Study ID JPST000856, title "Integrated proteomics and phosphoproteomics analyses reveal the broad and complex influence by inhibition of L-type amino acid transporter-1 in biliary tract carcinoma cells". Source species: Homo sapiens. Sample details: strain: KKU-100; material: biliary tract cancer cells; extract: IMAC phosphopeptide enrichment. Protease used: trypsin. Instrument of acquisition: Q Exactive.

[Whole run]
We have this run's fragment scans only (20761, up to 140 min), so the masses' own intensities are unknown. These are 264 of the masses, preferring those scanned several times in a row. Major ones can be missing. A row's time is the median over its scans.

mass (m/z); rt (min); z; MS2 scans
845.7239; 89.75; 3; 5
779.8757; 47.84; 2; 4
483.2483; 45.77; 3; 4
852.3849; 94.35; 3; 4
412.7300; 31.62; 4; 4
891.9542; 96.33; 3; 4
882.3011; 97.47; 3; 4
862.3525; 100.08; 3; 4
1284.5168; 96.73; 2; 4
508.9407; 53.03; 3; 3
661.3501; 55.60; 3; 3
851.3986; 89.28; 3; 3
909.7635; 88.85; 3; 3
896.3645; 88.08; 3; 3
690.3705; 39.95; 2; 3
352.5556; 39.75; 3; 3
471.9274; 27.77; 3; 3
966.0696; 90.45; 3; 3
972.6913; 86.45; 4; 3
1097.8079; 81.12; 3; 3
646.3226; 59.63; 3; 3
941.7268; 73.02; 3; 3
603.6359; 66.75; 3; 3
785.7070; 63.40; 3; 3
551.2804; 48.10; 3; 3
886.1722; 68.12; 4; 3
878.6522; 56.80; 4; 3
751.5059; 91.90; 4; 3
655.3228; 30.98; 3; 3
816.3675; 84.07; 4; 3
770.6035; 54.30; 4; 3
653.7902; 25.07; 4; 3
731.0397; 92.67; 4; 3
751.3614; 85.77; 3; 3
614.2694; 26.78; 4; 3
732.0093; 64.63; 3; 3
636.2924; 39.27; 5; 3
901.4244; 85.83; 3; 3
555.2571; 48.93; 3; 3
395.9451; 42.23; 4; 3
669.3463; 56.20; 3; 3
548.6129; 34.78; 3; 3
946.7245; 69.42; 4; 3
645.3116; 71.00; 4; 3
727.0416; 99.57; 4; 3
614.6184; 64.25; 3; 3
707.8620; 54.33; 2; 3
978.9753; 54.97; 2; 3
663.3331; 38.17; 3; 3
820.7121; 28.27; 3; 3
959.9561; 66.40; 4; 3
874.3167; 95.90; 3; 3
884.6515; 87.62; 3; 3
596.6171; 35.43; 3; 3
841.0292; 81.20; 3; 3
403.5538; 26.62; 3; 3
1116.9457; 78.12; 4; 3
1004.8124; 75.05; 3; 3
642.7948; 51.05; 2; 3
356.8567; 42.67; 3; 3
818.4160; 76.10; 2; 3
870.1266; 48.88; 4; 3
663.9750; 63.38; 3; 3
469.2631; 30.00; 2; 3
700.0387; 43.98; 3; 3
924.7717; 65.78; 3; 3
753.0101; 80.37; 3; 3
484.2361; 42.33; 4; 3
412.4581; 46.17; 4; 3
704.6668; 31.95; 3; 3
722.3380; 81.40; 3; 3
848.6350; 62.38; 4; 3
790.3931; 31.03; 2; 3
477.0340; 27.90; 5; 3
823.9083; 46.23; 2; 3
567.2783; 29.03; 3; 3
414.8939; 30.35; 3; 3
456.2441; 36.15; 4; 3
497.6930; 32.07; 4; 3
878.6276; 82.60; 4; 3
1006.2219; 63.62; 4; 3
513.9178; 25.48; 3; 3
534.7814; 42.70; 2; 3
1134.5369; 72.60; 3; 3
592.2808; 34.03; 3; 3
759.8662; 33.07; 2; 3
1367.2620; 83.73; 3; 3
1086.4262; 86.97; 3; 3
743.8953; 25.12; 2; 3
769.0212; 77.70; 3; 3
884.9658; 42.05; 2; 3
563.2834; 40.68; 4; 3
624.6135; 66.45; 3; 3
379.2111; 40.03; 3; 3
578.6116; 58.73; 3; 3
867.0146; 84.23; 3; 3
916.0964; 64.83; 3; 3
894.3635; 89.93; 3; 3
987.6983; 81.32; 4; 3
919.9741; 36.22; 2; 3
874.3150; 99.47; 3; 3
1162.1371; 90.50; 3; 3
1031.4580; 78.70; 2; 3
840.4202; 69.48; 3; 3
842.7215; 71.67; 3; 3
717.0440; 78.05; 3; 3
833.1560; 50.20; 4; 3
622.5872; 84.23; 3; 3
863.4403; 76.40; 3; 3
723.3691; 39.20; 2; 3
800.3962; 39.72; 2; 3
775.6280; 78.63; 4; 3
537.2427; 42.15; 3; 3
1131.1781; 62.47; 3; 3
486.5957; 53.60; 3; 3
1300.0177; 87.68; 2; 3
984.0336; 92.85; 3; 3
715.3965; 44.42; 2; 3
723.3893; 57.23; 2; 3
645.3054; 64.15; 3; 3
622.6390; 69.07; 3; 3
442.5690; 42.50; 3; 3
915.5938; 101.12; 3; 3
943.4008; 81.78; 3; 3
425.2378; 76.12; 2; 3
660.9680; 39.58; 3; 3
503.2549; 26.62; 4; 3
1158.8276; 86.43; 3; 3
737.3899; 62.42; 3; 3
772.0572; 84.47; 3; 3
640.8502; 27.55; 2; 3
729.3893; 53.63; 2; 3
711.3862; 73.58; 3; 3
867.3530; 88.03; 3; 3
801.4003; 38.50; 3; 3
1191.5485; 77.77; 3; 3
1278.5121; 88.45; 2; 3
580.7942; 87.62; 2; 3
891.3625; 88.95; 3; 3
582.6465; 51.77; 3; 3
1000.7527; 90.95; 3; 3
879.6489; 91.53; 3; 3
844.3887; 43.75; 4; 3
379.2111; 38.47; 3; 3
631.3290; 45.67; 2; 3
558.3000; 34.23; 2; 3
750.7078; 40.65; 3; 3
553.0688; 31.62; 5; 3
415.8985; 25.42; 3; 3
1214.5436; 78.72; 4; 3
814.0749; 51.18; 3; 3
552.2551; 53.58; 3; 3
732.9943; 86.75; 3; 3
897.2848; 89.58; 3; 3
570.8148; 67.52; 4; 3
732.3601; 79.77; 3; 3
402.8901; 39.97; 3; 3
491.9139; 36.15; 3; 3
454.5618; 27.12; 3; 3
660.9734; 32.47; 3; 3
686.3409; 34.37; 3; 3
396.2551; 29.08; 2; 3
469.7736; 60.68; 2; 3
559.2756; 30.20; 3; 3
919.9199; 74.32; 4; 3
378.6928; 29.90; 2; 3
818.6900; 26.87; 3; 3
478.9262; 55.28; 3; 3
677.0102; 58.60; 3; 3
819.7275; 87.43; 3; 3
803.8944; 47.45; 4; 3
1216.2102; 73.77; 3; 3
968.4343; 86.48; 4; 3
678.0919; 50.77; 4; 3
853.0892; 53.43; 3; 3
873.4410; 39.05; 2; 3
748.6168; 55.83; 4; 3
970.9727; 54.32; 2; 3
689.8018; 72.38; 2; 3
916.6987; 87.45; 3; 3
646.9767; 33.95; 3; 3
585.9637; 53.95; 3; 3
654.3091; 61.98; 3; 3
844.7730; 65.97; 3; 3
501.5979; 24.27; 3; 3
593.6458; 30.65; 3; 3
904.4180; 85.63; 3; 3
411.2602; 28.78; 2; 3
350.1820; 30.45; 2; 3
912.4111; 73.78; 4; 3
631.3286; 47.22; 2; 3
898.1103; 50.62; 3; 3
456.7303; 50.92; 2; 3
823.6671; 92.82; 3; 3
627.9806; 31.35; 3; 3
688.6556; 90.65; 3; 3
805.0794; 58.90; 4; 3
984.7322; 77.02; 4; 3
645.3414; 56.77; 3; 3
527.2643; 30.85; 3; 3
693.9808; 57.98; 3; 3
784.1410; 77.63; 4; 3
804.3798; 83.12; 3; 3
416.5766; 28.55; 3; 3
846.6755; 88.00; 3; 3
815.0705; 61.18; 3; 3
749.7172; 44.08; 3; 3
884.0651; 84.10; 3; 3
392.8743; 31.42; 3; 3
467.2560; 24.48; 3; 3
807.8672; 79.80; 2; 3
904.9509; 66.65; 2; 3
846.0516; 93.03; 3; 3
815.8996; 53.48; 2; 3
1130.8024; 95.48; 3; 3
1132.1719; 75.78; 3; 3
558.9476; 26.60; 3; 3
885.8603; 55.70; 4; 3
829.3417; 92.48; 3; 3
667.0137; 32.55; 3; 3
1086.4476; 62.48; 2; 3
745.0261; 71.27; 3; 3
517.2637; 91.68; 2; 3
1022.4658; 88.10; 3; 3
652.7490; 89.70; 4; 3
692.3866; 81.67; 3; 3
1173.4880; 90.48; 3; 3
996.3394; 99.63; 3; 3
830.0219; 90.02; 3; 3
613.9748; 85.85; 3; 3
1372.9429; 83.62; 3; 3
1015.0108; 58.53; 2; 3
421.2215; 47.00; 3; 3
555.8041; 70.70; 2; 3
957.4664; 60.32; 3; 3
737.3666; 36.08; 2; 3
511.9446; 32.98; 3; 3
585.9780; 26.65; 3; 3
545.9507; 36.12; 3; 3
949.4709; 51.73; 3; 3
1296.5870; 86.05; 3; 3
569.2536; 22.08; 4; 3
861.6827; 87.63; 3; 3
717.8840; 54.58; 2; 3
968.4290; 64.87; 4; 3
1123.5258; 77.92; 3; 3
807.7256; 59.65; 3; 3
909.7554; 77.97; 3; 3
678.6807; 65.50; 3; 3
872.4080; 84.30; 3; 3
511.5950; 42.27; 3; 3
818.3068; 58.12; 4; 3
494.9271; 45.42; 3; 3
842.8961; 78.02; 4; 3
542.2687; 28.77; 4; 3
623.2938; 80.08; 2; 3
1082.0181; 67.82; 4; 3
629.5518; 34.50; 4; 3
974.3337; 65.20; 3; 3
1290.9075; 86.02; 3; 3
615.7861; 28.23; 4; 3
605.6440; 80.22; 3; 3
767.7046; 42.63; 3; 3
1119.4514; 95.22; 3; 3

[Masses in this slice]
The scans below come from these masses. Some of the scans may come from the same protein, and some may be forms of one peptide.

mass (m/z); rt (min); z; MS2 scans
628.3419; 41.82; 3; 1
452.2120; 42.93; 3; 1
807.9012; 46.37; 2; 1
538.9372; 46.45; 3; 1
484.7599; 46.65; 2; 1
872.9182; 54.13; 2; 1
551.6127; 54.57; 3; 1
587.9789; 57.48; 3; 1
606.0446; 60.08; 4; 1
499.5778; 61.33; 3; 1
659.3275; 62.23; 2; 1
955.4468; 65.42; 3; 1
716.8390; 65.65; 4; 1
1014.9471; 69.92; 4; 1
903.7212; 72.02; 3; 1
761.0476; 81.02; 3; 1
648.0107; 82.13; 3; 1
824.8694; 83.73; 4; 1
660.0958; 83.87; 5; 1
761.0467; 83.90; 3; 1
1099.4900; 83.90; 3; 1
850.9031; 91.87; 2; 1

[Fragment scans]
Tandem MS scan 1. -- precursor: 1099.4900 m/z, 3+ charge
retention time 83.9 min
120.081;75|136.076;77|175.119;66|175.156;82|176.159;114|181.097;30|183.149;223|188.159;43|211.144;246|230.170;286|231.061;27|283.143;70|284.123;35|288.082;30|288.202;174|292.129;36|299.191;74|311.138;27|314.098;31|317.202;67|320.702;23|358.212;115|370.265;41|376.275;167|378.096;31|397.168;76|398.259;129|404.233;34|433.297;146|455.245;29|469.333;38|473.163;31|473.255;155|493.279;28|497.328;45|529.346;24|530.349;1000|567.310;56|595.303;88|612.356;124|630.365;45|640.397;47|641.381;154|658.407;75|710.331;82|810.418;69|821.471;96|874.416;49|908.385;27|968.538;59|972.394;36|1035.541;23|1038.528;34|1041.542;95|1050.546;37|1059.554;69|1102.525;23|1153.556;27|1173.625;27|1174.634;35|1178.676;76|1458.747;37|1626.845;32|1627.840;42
Best candidate: [TMT6plex]-S[Phospho]VVDM[Oxidation]DLDDTDDGDDNAPLFYQPGK[TMT6plex] (prob. 0.99)
From: E3 ubiquitin-protein ligase UBR5 (UBR5, O95071)
Annotation:
376.275: y1+
433.297: y2+
530.349: y3+
658.407: y4+
821.471: y5+
968.538: y6+
1178.676: y8+
397.168: b1+
595.303: b3+
710.331: b4+
972.394: b6+
640.397: y4-H2O+
641.381: y4-NH3+
398.259: b2-H3PO4+
497.328: b3-H3PO4+
612.356: b4-H3PO4+
874.416: b6-H3PO4+
1102.525: b8-H3PO4+
567.310: a3+
183.149: internal PL-CO
211.144: internal PL
231.061: internal DD
283.143: internal FY-CO
288.082: internal DDG
292.129: internal YQ
311.138: internal FY
358.212: internal PLF
378.096: internal DM[Oxidation]D
120.081: imm F
136.076: imm Y
230.170: intact tag

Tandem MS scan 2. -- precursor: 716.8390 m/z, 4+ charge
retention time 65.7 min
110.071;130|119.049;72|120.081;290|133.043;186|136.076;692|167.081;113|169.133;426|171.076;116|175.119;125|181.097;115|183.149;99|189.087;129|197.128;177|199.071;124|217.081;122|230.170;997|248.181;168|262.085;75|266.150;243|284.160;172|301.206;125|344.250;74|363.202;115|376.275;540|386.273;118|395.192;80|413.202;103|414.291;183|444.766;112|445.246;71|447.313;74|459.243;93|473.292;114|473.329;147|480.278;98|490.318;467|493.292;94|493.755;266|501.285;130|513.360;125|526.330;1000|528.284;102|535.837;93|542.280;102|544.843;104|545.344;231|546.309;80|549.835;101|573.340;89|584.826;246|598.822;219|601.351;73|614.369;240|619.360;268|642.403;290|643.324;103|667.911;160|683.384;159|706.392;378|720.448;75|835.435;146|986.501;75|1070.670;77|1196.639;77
Best candidate: [TMT6plex]-RAS[Phospho]PPVS[Phospho]PIPVSEYC[Carbamidomethyl]ESENK[TMT6plex] (prob. 0.99)
From: Centrosomal protein kizuna (KIZ, Q2M2Z5)
Annotation:
376.275: y1+
490.318: y2+
619.360: y3+
706.392: y4+
835.435: y5+
386.273: b1+
459.243: b6++
473.292: y2-NH3+
601.351: y3-H2O+
526.330: b3-H3PO4+
986.501: b7-H3PO4+
493.755: b7-H3PO4++
542.280: b8-H3PO4++
1196.639: b9-H3PO4+
598.822: b9-H3PO4++
266.150: internal PVS-H2O
284.160: internal PVS
413.202: internal PVSE
133.043: imm C(cam)
136.076: imm Y
230.170: intact tag

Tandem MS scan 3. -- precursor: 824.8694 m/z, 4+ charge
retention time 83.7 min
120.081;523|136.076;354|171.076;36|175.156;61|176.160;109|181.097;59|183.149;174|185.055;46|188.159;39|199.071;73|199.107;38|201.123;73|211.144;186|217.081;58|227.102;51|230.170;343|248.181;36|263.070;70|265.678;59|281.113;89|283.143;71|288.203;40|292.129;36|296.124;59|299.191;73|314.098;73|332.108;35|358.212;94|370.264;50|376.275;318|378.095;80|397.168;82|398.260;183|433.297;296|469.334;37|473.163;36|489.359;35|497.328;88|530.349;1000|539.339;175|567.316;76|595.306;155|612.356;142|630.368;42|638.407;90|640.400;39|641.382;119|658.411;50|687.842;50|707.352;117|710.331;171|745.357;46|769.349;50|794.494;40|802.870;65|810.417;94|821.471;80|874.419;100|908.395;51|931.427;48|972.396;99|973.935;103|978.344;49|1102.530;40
Same neutral mass as scan 1, at another charge and at about the same time. Recurring here: that scan's b3+, b4+, b6+, y1+, y2+, y3+, y4+ and y5+.
Best candidate: [TMT6plex]-S[Phospho]VVDM[Oxidation]DLDDTDDGDDNAPLFYQPGK[TMT6plex] (prob. 0.90)
From: E3 ubiquitin-protein ligase UBR5 (UBR5, O95071)
Annotation:
376.275: y1+
433.297: y2+
530.349: y3+
265.678: y3++
658.411: y4+
821.471: y5+
397.168: b1+
595.306: b3+
710.331: b4+
972.396: b6+
640.400: y4-H2O+
641.382: y4-NH3+
398.260: b2-H3PO4+
497.328: b3-H3PO4+
612.356: b4-H3PO4+
874.419: b6-H3PO4+
908.395: b6-CH4SO+
1102.530: b8-H3PO4+
183.149: internal PL-CO
199.071: internal DT-H2O
211.144: internal PL
217.081: internal DT
263.070: internal DM[Oxidation]
292.129: internal YQ
314.098: internal DDT-H2O
332.108: internal DDT
358.212: internal PLF
378.095: internal DM[Oxidation]D
120.081: imm F
136.076: imm Y
230.170: intact tag

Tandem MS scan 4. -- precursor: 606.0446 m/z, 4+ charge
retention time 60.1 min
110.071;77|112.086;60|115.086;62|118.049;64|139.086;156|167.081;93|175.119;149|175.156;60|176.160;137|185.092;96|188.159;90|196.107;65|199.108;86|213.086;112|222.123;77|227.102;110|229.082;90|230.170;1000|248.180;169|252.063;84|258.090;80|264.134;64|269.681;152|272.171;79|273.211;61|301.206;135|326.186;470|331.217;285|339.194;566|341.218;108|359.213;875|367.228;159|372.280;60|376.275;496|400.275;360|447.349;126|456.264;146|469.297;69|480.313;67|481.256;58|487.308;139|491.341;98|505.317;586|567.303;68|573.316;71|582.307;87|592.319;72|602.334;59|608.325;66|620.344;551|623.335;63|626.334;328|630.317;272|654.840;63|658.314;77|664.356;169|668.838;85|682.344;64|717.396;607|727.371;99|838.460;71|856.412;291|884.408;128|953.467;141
Best candidate: [TMT6plex]-EPTS[Phospho]PPFRPC[Carbamidomethyl]PEPDEK[TMT6plex] (prob. 0.75) / [TMT6plex]-EPT[Phospho]SPPFRPC[Carbamidomethyl]PEPDEK[TMT6plex] (prob. 0.15)
From: Semaphorin-4C (SEMA4C, Q9C0C4)
Annotation for the first candidate:
376.275: y1+
505.317: y2+
620.344: y3+
717.396: y4+
359.213: b1+
456.264: b2+
487.308: y2-H2O+
602.334: y3-H2O+
626.334: b4-H3PO4+
331.217: a1+
658.314: internal PFRPC[Carbamidomethyl]
112.086: imm R-NH3
230.170: intact tag

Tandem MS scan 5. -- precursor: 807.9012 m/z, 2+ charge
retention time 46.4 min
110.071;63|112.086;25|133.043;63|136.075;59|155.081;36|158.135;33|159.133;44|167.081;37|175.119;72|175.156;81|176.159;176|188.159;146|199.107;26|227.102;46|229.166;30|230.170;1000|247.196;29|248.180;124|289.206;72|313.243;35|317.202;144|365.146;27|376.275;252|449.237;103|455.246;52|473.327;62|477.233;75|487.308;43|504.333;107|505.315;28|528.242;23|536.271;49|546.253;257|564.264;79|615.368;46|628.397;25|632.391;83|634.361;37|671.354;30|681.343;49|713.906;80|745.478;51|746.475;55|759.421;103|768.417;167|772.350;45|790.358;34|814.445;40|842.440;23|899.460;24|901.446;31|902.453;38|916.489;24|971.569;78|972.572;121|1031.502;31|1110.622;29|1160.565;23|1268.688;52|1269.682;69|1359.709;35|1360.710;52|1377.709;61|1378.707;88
Best candidate: [TMT6plex]-SC[Carbamidomethyl]S[Phospho]PELQQK[TMT6plex] (prob. 0.99)
From: Carbonyl reductase [NADPH] 1 (CBR1, P16152)
Annotation:
376.275: y1+
504.333: y2+
632.391: y3+
745.478: y4+
971.569: y6+
317.202: b1+
477.233: b2+
487.308: y2-NH3+
615.368: y3-NH3+
546.253: b3-H3PO4+
772.350: b5-H3PO4+
289.206: a1+
449.237: a2+
133.043: imm C(cam)
230.170: intact tag

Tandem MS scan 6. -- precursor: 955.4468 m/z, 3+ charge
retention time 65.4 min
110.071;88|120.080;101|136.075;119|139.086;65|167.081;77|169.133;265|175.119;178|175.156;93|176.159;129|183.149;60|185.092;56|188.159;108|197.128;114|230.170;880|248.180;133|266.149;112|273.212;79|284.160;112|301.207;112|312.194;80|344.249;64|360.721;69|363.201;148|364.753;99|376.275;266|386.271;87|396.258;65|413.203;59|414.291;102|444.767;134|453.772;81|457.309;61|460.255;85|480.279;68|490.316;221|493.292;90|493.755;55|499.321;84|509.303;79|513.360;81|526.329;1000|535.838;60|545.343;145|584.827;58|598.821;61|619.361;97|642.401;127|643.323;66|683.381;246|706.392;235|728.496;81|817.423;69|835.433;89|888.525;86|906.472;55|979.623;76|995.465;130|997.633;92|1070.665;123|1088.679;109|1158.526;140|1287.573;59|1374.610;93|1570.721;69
The same neutral mass as scan 2, in a different charge state and at about the same time. The peaks in common include scan 2's b1+, y1+, y2+, y3+, y4+ and y5+.
Best candidate: [TMT6plex]-RAS[Phospho]PPVS[Phospho]PIPVSEYC[Carbamidomethyl]ESENK[TMT6plex] (prob. 0.99)
From: Centrosomal protein kizuna (KIZ, Q2M2Z5)
Annotation:
376.275: y1+
490.316: y2+
619.361: y3+
706.392: y4+
835.433: y5+
995.465: y6+
1158.526: y7+
1287.573: y8+
1374.610: y9+
1570.721: y11+
386.271: b1+
457.309: b2+
817.423: y5-H2O+
526.329: b3-H3PO4+
312.194: b4-H3PO4++
360.721: b5-H3PO4++
493.755: b7-H3PO4++
598.821: b9-H3PO4++
266.149: internal PVS-H2O
284.160: internal PVS
413.203: internal PVSE
136.075: imm Y
230.170: intact tag

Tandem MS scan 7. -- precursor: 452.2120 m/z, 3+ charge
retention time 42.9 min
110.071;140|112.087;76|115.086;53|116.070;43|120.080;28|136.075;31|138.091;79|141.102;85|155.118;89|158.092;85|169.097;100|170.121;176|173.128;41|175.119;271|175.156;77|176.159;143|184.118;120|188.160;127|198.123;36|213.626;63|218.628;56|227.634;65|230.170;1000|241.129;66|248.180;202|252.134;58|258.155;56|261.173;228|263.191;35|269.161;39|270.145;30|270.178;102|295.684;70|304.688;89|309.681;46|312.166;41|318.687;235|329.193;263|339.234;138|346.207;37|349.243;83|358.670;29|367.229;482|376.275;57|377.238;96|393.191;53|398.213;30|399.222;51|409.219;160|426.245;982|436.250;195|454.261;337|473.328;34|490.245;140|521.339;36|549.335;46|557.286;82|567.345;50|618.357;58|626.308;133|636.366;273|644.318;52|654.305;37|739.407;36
Best candidate: [TMT6plex]-HSIS[Phospho]MPAM[Oxidation]R (prob. 0.99)
From: Isoform 3 of Tumor protein D54 (TPD52L2, O43399-3) (or a close relative)
Annotation:
175.119: y1+
393.191: y3+
490.245: y4+
367.229: b1+
184.118: b1++
454.261: b2+
227.634: b2++
567.345: b3+
158.092: y1-NH3+
258.155: y2-CH4SO+
329.193: y3-CH4SO+
426.245: y4-CH4SO+
557.286: y5-CH4SO+
436.250: b2-H2O+
218.628: b2-H2O++
549.335: b3-H2O+
636.366: b4-H3PO4+
318.687: b4-H3PO4++
358.670: b4-H2O++
339.234: a1+
110.071: imm H
112.087: imm R-NH3
230.170: intact tag

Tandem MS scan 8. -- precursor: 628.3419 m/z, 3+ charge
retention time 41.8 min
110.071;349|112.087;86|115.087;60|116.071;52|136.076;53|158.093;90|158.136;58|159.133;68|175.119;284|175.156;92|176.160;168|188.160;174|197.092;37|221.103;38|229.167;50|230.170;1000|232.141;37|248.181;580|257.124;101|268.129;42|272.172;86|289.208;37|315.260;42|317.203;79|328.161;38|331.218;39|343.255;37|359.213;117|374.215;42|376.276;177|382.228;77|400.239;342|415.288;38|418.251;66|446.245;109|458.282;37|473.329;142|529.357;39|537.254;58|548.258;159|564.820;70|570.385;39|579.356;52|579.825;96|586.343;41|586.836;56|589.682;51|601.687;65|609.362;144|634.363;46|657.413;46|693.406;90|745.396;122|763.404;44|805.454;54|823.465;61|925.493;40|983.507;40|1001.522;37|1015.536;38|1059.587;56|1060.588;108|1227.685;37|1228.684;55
Best candidate: [TMT6plex]-ST[Phospho]PAPK[TMT6plex]EEEK[TMT6plex] (prob. 0.98)
From: E3 ubiquitin-protein ligase UBR5 (UBR5, O95071)
Annotation:
376.276: y1+
634.363: y3+
763.404: y4+
609.362: y6++
693.406: y8++
317.203: b1+
745.396: y4-H2O+
400.239: b2-H3PO4+
289.208: a1+
230.170: intact tag

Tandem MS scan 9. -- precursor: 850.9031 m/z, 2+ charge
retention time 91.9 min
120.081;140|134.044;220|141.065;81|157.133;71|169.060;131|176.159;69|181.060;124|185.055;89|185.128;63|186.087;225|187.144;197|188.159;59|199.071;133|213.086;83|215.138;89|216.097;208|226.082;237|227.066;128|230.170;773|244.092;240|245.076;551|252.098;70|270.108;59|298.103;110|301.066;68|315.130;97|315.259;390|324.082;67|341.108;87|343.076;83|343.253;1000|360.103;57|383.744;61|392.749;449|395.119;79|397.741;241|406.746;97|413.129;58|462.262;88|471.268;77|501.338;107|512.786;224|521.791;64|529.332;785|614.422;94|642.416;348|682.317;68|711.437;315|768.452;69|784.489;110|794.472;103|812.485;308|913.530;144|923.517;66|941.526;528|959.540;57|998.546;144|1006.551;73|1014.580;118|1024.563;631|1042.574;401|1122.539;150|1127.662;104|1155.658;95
Best candidate: [TMT6plex]-IWLS[Phospho]TETLANED (prob. 0.80) / [TMT6plex]-IWLST[Phospho]ETLANED (prob. 0.15)
From: Myotubularin-related protein 10 (MTMR10, Q9NXD2)
Annotation for the first candidate:
134.044: y1+
343.253: b1+
529.332: b2+
642.416: b3+
245.076: y2-H2O+
360.103: y3-NH3+
711.437: b4-H3PO4+
812.485: b5-H3PO4+
941.526: b6-H3PO4+
1042.574: b7-H3PO4+
1122.539: b7-H2O+
1155.658: b8-H3PO4+
315.259: a1+
501.338: a2+
614.422: a3+
157.133: internal LA-CO
185.128: internal LA
186.087: internal AN
187.144: internal TL-CO
215.138: internal TL
216.097: internal NE-CO
226.082: internal NE-H2O
244.092: internal NE
315.130: internal ANE
230.170: intact tag

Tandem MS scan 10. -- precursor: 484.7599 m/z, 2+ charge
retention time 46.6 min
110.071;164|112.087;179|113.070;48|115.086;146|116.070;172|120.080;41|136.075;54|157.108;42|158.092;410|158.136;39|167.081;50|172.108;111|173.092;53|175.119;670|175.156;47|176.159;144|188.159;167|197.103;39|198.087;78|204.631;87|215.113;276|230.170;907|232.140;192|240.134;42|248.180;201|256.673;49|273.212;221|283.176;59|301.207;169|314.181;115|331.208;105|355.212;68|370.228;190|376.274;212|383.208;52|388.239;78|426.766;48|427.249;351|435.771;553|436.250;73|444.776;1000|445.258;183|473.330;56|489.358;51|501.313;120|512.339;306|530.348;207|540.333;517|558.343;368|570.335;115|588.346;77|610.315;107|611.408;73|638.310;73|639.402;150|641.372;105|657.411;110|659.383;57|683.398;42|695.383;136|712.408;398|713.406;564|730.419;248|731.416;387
Best candidate: [TMT6plex]-AS[Phospho]GLVGR (prob. 0.99)
From: SUN domain-containing protein 2 (SUN2, Q9UH99)
Annotation:
175.119: y1+
232.140: y2+
331.208: y3+
501.313: y5+
301.207: b1+
638.310: b4+
157.108: y1-H2O+
158.092: y1-NH3+
215.113: y2-NH3+
314.181: y3-NH3+
570.335: y6-H3PO4+
370.228: b2-H3PO4+
427.249: b3-H3PO4+
540.333: b4-H3PO4+
639.402: b5-H3PO4+
273.212: a1+
610.315: a4+
435.771: p-H3PO4++
112.087: imm R-NH3
230.170: intact tag

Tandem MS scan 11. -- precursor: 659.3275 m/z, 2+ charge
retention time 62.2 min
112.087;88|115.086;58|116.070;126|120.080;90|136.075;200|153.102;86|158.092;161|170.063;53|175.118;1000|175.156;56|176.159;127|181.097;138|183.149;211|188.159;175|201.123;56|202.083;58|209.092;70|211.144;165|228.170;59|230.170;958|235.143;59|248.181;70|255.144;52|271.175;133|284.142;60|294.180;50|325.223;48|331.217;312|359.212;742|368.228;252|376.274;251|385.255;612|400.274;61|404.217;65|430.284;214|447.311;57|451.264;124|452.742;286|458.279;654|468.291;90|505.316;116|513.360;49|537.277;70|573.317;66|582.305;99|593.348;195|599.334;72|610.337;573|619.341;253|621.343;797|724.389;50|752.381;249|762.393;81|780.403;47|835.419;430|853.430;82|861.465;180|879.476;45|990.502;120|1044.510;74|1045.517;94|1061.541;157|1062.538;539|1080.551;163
Best candidate: [TMT6plex]-EVYMT[Phospho]PLR (prob. 0.99)
From: Condensin complex subunit 3 (NCAPG, Q9BPX3)
Annotation:
175.118: y1+
385.255: y3+
359.212: b1+
458.279: b2+
621.343: b3+
752.381: b4+
158.092: y1-NH3+
271.175: y2-NH3+
368.228: y3-NH3+
468.291: y4-H3PO4+
599.334: y5-H3PO4+
762.393: y6-H3PO4+
861.465: y7-H3PO4+
835.419: b5-H3PO4+
331.217: a1+
430.284: a2+
593.348: a3+
724.389: a4+
610.337: p-H3PO4++
183.149: internal PL-CO
211.144: internal PL
112.087: imm R-NH3
136.075: imm Y
230.170: intact tag

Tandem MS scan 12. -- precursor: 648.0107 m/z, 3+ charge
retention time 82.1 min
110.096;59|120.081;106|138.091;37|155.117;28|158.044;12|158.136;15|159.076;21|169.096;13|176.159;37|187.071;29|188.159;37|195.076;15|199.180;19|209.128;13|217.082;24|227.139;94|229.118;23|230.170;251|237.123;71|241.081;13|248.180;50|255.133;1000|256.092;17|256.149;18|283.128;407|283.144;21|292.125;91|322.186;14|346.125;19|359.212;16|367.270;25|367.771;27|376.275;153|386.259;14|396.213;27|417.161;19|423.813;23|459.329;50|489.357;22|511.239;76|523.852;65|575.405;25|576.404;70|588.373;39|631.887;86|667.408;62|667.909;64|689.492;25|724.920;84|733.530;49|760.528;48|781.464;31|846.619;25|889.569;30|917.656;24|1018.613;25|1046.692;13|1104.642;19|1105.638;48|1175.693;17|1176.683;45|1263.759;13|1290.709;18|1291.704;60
Best candidate: [TMT6plex]-NGAT[Phospho]Y[Phospho]EAK[TMT6plex]IK[TMT6plex] (prob. 0.90)
From: Serine protease HTRA1 (HTRA1, Q92743)
Annotation:
376.275: y1+
489.357: y2+
846.619: y3+
423.813: y3++
917.656: y4+
459.329: y4++
1046.692: y5+
523.852: y5++
230.170: intact tag

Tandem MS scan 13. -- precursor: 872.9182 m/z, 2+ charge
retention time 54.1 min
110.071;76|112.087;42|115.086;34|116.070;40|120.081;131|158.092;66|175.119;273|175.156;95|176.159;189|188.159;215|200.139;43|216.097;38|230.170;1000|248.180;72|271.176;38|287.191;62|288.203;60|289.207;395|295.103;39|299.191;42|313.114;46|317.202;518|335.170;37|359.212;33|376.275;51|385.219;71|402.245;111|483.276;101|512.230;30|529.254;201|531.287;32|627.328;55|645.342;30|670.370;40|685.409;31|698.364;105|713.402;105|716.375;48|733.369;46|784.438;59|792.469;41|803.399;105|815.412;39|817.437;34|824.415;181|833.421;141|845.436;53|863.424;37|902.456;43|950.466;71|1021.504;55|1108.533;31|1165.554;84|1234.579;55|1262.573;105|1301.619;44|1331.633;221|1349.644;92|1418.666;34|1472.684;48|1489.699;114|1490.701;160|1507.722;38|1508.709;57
Best candidate: [TMT6plex]-SPLGEAPPGT[Phospho]PPC[Carbamidomethyl]R (prob. 0.90)
From: Zinc finger protein 428 (ZNF428, Q96B54)
Annotation:
175.119: y1+
529.254: y4+
317.202: b1+
713.402: b5+
784.438: b6+
158.092: y1-NH3+
512.230: y4-NH3+
863.424: y8-H3PO4+
289.207: a1+
685.409: a5+
112.087: imm R-NH3
230.170: intact tag

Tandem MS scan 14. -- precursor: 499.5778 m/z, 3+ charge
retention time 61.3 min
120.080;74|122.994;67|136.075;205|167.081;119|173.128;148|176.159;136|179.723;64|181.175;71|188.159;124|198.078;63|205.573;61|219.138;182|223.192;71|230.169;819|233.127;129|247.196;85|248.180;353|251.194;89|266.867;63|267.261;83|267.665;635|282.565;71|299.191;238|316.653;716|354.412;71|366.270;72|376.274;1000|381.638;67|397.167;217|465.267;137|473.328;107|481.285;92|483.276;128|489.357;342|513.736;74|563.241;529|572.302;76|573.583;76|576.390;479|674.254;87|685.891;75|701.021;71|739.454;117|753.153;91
Best candidate: [TMT6plex]-S[Phospho]PS[Phospho]PYSLK[TMT6plex] (prob. 0.90) / [TMT6plex]-S[Phospho]PSPY[Phospho]SLK[TMT6plex] (prob. 0.05)
From: Bromodomain and PHD finger-containing protein 3 (BRPF3, Q9ULD4)
Annotation for the first candidate:
376.274: y1+
489.357: y2+
576.390: y3+
739.454: y4+
397.167: b1+
563.241: b3-H3PO4+
136.075: imm Y
230.169: intact tag

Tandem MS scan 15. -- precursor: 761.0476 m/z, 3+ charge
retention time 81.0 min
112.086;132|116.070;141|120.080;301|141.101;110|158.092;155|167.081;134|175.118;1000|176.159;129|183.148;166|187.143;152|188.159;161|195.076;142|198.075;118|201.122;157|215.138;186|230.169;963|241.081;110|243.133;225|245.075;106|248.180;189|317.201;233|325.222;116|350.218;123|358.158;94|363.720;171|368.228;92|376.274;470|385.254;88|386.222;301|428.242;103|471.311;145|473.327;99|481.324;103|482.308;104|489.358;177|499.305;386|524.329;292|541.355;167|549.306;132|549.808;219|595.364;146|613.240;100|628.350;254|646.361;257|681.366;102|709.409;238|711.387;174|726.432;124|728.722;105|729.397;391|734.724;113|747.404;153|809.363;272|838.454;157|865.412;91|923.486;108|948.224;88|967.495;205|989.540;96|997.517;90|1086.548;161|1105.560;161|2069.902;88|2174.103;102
Best candidate: [TMT6plex]-SS[Phospho]LETLEDIEENAPLRR (prob. 0.85) / [TMT6plex]-SSLET[Phospho]LEDIEENAPLRR (prob. 0.05)
From: CDK5 and ABL1 enzyme substrate 1 (CABLES1, Q8TDN4)
Annotation for the first candidate:
175.118: y1+
541.355: y4+
726.432: y6+
363.720: y6++
428.242: y7++
549.306: y9++
317.201: b1+
158.092: y1-NH3+
524.329: y4-NH3+
595.364: y5-NH3+
709.409: y6-NH3+
838.454: y7-NH3+
967.495: y8-NH3+
386.222: b2-H3PO4+
499.305: b3-H3PO4+
628.350: b4-H3PO4+
729.397: b5-H3PO4+
809.363: b5-H2O+
1086.548: b8-H3PO4+
187.143: internal TL-CO
215.138: internal TL
243.133: internal LE
245.075: internal ED
358.158: internal LED
112.086: imm R-NH3
230.169: intact tag

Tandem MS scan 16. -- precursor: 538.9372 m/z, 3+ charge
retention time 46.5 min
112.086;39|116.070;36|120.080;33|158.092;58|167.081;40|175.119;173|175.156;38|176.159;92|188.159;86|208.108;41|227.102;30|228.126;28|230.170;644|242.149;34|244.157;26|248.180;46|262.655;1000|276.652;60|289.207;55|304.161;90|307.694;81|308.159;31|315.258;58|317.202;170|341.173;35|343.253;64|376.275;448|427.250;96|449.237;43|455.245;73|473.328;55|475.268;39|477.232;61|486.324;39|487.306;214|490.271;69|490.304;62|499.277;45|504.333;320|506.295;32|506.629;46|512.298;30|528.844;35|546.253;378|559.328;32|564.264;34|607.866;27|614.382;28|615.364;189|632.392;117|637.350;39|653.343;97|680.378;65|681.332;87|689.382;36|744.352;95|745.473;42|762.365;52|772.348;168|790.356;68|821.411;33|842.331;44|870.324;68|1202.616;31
The same neutral mass as scan 5, at another charge and at about the same time. The peaks in common include scan 5's b1+, b2+, y1+, y2+, y3+ and y4+.
Best candidate: [TMT6plex]-SC[Carbamidomethyl]S[Phospho]PELQQK[TMT6plex] (prob. 0.99)
From: Carbonyl reductase [NADPH] 1 (CBR1, P16152)
Annotation:
376.275: y1+
504.333: y2+
632.392: y3+
745.473: y4+
317.202: b1+
477.232: b2+
870.324: b5+
486.324: y2-H2O+
487.306: y2-NH3+
244.157: y2-NH3++
614.382: y3-H2O+
615.364: y3-NH3+
546.253: b3-H3PO4+
772.348: b5-H3PO4+
289.207: a1+
449.237: a2+
842.331: a5+
230.170: intact tag

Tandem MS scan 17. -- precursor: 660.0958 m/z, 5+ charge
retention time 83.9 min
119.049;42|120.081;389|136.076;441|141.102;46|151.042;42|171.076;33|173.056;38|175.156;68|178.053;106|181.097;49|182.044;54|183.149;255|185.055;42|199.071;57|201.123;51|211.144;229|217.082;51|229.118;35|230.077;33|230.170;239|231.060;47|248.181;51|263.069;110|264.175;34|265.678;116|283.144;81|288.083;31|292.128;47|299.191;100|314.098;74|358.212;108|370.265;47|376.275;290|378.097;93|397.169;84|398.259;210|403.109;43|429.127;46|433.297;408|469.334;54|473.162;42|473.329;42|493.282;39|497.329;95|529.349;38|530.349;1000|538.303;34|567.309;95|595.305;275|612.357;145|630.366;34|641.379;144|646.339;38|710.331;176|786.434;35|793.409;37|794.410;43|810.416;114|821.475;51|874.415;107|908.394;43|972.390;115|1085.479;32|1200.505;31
Same neutral mass as scan 1, at another charge and at about the same time. Shared peaks include that scan's b1+, b3+, b4+, b6+, y1+, y2+, y3+ and y5+.
Best candidate: [TMT6plex]-S[Phospho]VVDM[Oxidation]DLDDTDDGDDNAPLFYQPGK[TMT6plex] (prob. 0.90)
From: E3 ubiquitin-protein ligase UBR5 (UBR5, O95071)
Annotation:
376.275: y1+
433.297: y2+
530.349: y3+
265.678: y3++
821.475: y5+
397.169: b1+
595.305: b3+
710.331: b4+
972.390: b6+
1085.479: b7+
1200.505: b8+
641.379: y4-NH3+
398.259: b2-H3PO4+
497.329: b3-H3PO4+
612.357: b4-H3PO4+
874.415: b6-H3PO4+
908.394: b6-CH4SO+
567.309: a3+
173.056: internal DG
183.149: internal PL-CO
199.071: internal DT-H2O
201.123: internal DL-CO
211.144: internal PL
217.082: internal DT
229.118: internal DL
230.077: internal DN
231.060: internal DD
263.069: internal DM[Oxidation]
288.083: internal DDG
292.128: internal YQ
358.212: internal PLF
378.097: internal DM[Oxidation]D
403.109: internal DDGD
120.081: imm F
136.076: imm Y
230.170: intact tag

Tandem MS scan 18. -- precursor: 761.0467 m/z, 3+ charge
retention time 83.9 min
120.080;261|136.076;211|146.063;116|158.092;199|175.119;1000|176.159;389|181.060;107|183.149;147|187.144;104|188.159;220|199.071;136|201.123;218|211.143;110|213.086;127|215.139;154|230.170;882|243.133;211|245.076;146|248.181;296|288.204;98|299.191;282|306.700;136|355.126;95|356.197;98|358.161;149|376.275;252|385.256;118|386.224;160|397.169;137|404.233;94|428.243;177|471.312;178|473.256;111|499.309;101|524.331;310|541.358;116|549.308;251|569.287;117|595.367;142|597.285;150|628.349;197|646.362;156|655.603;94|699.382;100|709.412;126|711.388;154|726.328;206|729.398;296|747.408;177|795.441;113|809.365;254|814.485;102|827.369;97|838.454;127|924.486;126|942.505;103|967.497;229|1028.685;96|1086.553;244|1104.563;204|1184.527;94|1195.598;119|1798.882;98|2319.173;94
Same precursor as scan 15, but 3 min later. A modification may sit on another residue here, which would move the fragments between the two sites. Shared peaks include scan 15's y1+, y4+, y7++ and y9++.
Best candidate: [TMT6plex]-S[Phospho]SLETLEDIEENAPLRR (prob. 0.90) / [TMT6plex]-SS[Phospho]LETLEDIEENAPLRR (prob. 0.05)
From: CDK5 and ABL1 enzyme substrate 1 (CABLES1, Q8TDN4)
Annotation for the first candidate:
175.119: y1+
541.358: y4+
306.700: y5++
428.243: y7++
549.308: y9++
397.169: b1+
597.285: b3+
726.328: b4+
827.369: b5+
1184.527: b8+
158.092: y1-NH3+
524.331: y4-NH3+
595.367: y5-NH3+
709.412: y6-NH3+
838.454: y7-NH3+
967.497: y8-NH3+
1195.598: y10-NH3+
386.224: b2-H3PO4+
499.309: b3-H3PO4+
628.349: b4-H3PO4+
729.398: b5-H3PO4+
809.365: b5-H2O+
1086.553: b8-H3PO4+
569.287: a3+
183.149: internal PL-CO
187.144: internal TL-CO
201.123: internal SL
211.143: internal PL
215.139: internal TL
243.133: internal LE
245.076: internal ED
358.161: internal LED
230.170: intact tag

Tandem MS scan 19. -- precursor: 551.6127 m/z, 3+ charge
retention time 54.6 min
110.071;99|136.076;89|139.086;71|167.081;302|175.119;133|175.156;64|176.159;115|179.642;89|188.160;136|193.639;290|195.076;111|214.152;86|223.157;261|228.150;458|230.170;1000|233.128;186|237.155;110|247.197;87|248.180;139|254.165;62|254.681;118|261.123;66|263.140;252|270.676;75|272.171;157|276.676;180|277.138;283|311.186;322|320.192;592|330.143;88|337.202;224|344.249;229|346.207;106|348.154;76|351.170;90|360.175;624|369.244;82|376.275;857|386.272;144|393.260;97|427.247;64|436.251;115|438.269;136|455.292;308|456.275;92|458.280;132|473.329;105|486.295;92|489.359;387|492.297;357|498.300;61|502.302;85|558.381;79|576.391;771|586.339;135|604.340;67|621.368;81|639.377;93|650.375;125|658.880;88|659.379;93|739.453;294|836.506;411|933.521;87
Against scan 14, the neutral mass is about 156.10 Da heavier. Recurring here: that scan's y1+, y2+, y3+ and y4+.
Best candidate: [TMT6plex]-RS[Phospho]PS[Phospho]PYSLK[TMT6plex] (prob. 0.99)
From: Bromodomain and PHD finger-containing protein 3 (BRPF3, Q9ULD4)
Annotation:
376.275: y1+
489.359: y2+
576.391: y3+
739.453: y4+
836.506: y5+
386.272: b1+
193.639: b1++
277.138: b2++
558.381: y3-H2O+
455.292: b2-H3PO4+
228.150: b2-H3PO4++
276.676: b3-H3PO4++
360.175: b4-H3PO4++
233.128: internal PY-CO
261.123: internal PY
330.143: internal PYS-H2O
348.154: internal PYS
136.076: imm Y
230.170: intact tag

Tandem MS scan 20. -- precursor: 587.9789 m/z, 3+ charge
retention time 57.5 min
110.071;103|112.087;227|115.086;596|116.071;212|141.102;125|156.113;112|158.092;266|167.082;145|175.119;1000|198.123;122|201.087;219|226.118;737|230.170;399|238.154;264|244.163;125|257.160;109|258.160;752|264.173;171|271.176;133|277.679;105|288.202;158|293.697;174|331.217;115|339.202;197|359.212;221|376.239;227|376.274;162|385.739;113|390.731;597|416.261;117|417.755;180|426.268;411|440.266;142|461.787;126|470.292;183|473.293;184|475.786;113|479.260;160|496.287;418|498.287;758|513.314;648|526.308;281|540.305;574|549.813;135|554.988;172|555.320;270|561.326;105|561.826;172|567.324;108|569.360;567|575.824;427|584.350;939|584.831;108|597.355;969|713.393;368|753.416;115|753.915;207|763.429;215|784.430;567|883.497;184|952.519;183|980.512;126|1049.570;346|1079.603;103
Best candidate: [TMT6plex]-ERVPS[Phospho]VAEAPQLR isolated at M+1 (prob. 0.90)
From: KN motif and ankyrin repeat domain-containing protein 2 (KANK2, Q63ZY3)
Annotation:
175.119: y1+
288.202: y2+
416.261: y3+
513.314: y4+
257.160: y4++
584.350: y5+
713.393: y6+
784.430: y7+
883.497: y8+
359.212: b1+
258.160: b2++
158.092: y1-NH3+
271.176: y2-NH3+
496.287: y4-NH3+
567.324: y5-NH3+
952.519: y9-H3PO4+
1049.570: y10-H3PO4+
498.287: b2-NH3+
597.355: b3-NH3+
390.731: b5-H3PO4++
440.266: b6-H3PO4++
475.786: b7-H3PO4++
1079.603: b8-H3PO4+
540.305: b8-H3PO4++
575.824: b9-H3PO4++
331.217: a1+
554.988: p-H3PO4+++
198.123: internal PQ-CO
201.087: internal AE
226.118: internal PQ
339.202: internal PQL
112.087: imm R-NH3
230.170: intact tag
555.320: p-H3PO4+++ 13C

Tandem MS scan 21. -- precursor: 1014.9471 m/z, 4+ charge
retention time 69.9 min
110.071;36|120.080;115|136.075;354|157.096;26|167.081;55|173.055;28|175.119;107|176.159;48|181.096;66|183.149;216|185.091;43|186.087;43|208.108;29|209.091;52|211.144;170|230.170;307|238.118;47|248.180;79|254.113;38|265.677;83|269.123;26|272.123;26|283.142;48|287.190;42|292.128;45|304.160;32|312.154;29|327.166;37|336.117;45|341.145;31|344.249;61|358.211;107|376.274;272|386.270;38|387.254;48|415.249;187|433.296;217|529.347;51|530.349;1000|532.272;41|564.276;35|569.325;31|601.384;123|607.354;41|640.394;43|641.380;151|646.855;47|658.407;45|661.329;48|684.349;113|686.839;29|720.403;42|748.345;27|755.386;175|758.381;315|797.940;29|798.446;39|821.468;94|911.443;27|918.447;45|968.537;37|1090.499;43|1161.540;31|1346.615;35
Best candidate: [TMT6plex]-RHGSSRS[Phospho]VVDM[Oxidation]DLDDT[Phospho]DDGDDNAPLFYQPGK[TMT6plex] (prob. 0.25) / [TMT6plex]-RHGSS[Phospho]RSVVDM[Oxidation]DLDDT[Phospho]DDGDDNAPLFYQPGK[TMT6plex] (prob. 0.20) / [TMT6plex]-RHGS[Phospho]SRSVVDM[Oxidation]DLDDT[Phospho]DDGDDNAPLFYQPGK[TMT6plex] (prob. 0.20) / [TMT6plex]-RHGSS[Phospho]RS[Phospho]VVDM[Oxidation]DLDDTDDGDDNAPLFYQPGK[TMT6plex] (prob. 0.10)
From: E3 ubiquitin-protein ligase UBR5 (UBR5, O95071), if the peptide is right
Annotation for the first candidate:
376.274: y1+
433.296: y2+
530.349: y3+
265.677: y3++
658.407: y4+
821.468: y5+
968.537: y6+
386.270: b1+
640.394: y4-H2O+
641.380: y4-NH3+
646.855: b10-H3PO4++
686.839: b10-H2O++
173.055: internal DG
183.149: internal PL-CO
186.087: internal NA
211.144: internal PL
292.128: internal YQ
358.211: internal PLF
110.071: imm H
120.080: imm F
136.075: imm Y
230.170: intact tag

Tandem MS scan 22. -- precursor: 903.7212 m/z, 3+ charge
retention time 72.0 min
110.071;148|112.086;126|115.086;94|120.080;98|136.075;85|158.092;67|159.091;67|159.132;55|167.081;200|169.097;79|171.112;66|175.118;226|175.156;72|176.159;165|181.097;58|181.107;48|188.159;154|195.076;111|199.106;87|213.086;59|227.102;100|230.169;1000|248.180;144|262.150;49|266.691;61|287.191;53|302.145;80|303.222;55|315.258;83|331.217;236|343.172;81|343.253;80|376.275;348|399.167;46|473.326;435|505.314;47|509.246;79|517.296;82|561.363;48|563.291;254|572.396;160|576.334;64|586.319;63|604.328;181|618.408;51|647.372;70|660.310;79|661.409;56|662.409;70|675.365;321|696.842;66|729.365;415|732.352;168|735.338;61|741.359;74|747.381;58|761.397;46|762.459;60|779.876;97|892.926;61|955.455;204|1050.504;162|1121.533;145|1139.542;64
Best candidate: [TMT6plex]-TWSAPYDGERPS[Phospho]PEPS[Phospho]PFGSR (prob. 0.95)
From: FHF complex subunit HOOK-interacting protein 1B (FHIP1B, Q8N612)
Annotation:
175.118: y1+
262.150: y2+
563.291: y5+
331.217: b1+
517.296: b2+
604.328: b3+
675.365: b4+
1050.504: b7+
696.842: b10++
158.092: y1-NH3+
302.145: y3-NH3+
729.365: y7-H3PO4+
955.455: y9-H3PO4+
586.319: b3-H2O+
779.876: b12-H3PO4++
892.926: b14-H3PO4++
303.222: a1+
576.334: a3+
647.372: a4+
343.172: internal GER
112.086: imm R-NH3
120.080: imm F
136.075: imm Y
159.091: imm W
230.169: intact tag

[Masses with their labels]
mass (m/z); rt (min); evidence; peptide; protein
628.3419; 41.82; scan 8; [TMT6plex]-ST[Phospho]PAPK[TMT6plex]EEEK[TMT6plex]; UBR5
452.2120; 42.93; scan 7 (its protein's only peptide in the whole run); [TMT6plex]-HSIS[Phospho]MPAM[Oxidation]R; TPD52L2 (or a close relative) (rests on one peptide)
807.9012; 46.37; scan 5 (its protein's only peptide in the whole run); [TMT6plex]-SC[Carbamidomethyl]S[Phospho]PELQQK[TMT6plex]; CBR1 (rests on one peptide)
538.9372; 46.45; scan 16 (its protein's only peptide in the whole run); [TMT6plex]-SC[Carbamidomethyl]S[Phospho]PELQQK[TMT6plex]; CBR1 (rests on one peptide)
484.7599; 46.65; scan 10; [TMT6plex]-AS[Phospho]GLVGR; SUN2
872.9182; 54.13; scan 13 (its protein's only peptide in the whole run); [TMT6plex]-SPLGEAPPGT[Phospho]PPC[Carbamidomethyl]R; ZNF428 (rests on one peptide)
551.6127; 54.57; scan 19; [TMT6plex]-RS[Phospho]PS[Phospho]PYSLK[TMT6plex]; BRPF3
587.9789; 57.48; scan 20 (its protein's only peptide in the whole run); [TMT6plex]-ERVPS[Phospho]VAEAPQLR isolated at M+1; KANK2 (rests on one peptide)
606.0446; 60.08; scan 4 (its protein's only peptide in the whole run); [TMT6plex]-EPTS[Phospho]PPFRPC[Carbamidomethyl]PEPDEK[TMT6plex] (site uncertain); SEMA4C (rests on one peptide)
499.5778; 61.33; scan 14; [TMT6plex]-S[Phospho]PS[Phospho]PYSLK[TMT6plex] (site uncertain); BRPF3
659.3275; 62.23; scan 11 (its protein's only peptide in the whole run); [TMT6plex]-EVYMT[Phospho]PLR; NCAPG (rests on one peptide)
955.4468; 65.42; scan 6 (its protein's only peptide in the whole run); [TMT6plex]-RAS[Phospho]PPVS[Phospho]PIPVSEYC[Carbamidomethyl]ESENK[TMT6plex]; KIZ (rests on one peptide)
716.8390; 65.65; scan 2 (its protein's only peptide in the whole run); [TMT6plex]-RAS[Phospho]PPVS[Phospho]PIPVSEYC[Carbamidomethyl]ESENK[TMT6plex]; KIZ (rests on one peptide)
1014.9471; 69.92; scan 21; [TMT6plex]-RHGSSRS[Phospho]VVDM[Oxidation]DLDDT[Phospho]DDGDDNAPLFYQPGK[TMT6plex] (only a guess); UBR5, if the peptide is right
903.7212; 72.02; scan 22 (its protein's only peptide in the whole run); [TMT6plex]-TWSAPYDGERPS[Phospho]PEPS[Phospho]PFGSR; FHIP1B (rests on one peptide)
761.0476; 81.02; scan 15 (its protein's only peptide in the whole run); [TMT6plex]-SS[Phospho]LETLEDIEENAPLRR (site uncertain); CABLES1 (rests on one peptide)
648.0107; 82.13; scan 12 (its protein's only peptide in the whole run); [TMT6plex]-NGAT[Phospho]Y[Phospho]EAK[TMT6plex]IK[TMT6plex]; HTRA1 (rests on one peptide)
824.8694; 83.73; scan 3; [TMT6plex]-S[Phospho]VVDM[Oxidation]DLDDTDDGDDNAPLFYQPGK[TMT6plex]; UBR5
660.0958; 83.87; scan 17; [TMT6plex]-S[Phospho]VVDM[Oxidation]DLDDTDDGDDNAPLFYQPGK[TMT6plex]; UBR5
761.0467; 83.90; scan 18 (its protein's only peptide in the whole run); [TMT6plex]-S[Phospho]SLETLEDIEENAPLRR (site uncertain); CABLES1 (rests on one peptide)
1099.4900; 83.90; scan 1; [TMT6plex]-S[Phospho]VVDM[Oxidation]DLDDTDDGDDNAPLFYQPGK[TMT6plex]; UBR5
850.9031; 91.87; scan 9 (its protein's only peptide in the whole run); [TMT6plex]-IWLS[Phospho]TETLANED (site uncertain); MTMR10 (rests on one peptide)

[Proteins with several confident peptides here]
- Scans 1, 3, 8 and 17: 2 peptides of E3 ubiquitin-protein ligase UBR5 (UBR5, O95071). These scans cover residues 636-645 and 2486-2510 of its 2799 residues. Scan 21 may belong here too.
- Scans 14 and 19: 2 peptides of Bromodomain and PHD finger-containing protein 3 (BRPF3, Q9ULD4). These scans cover residues 16-24 of its 1205 residues.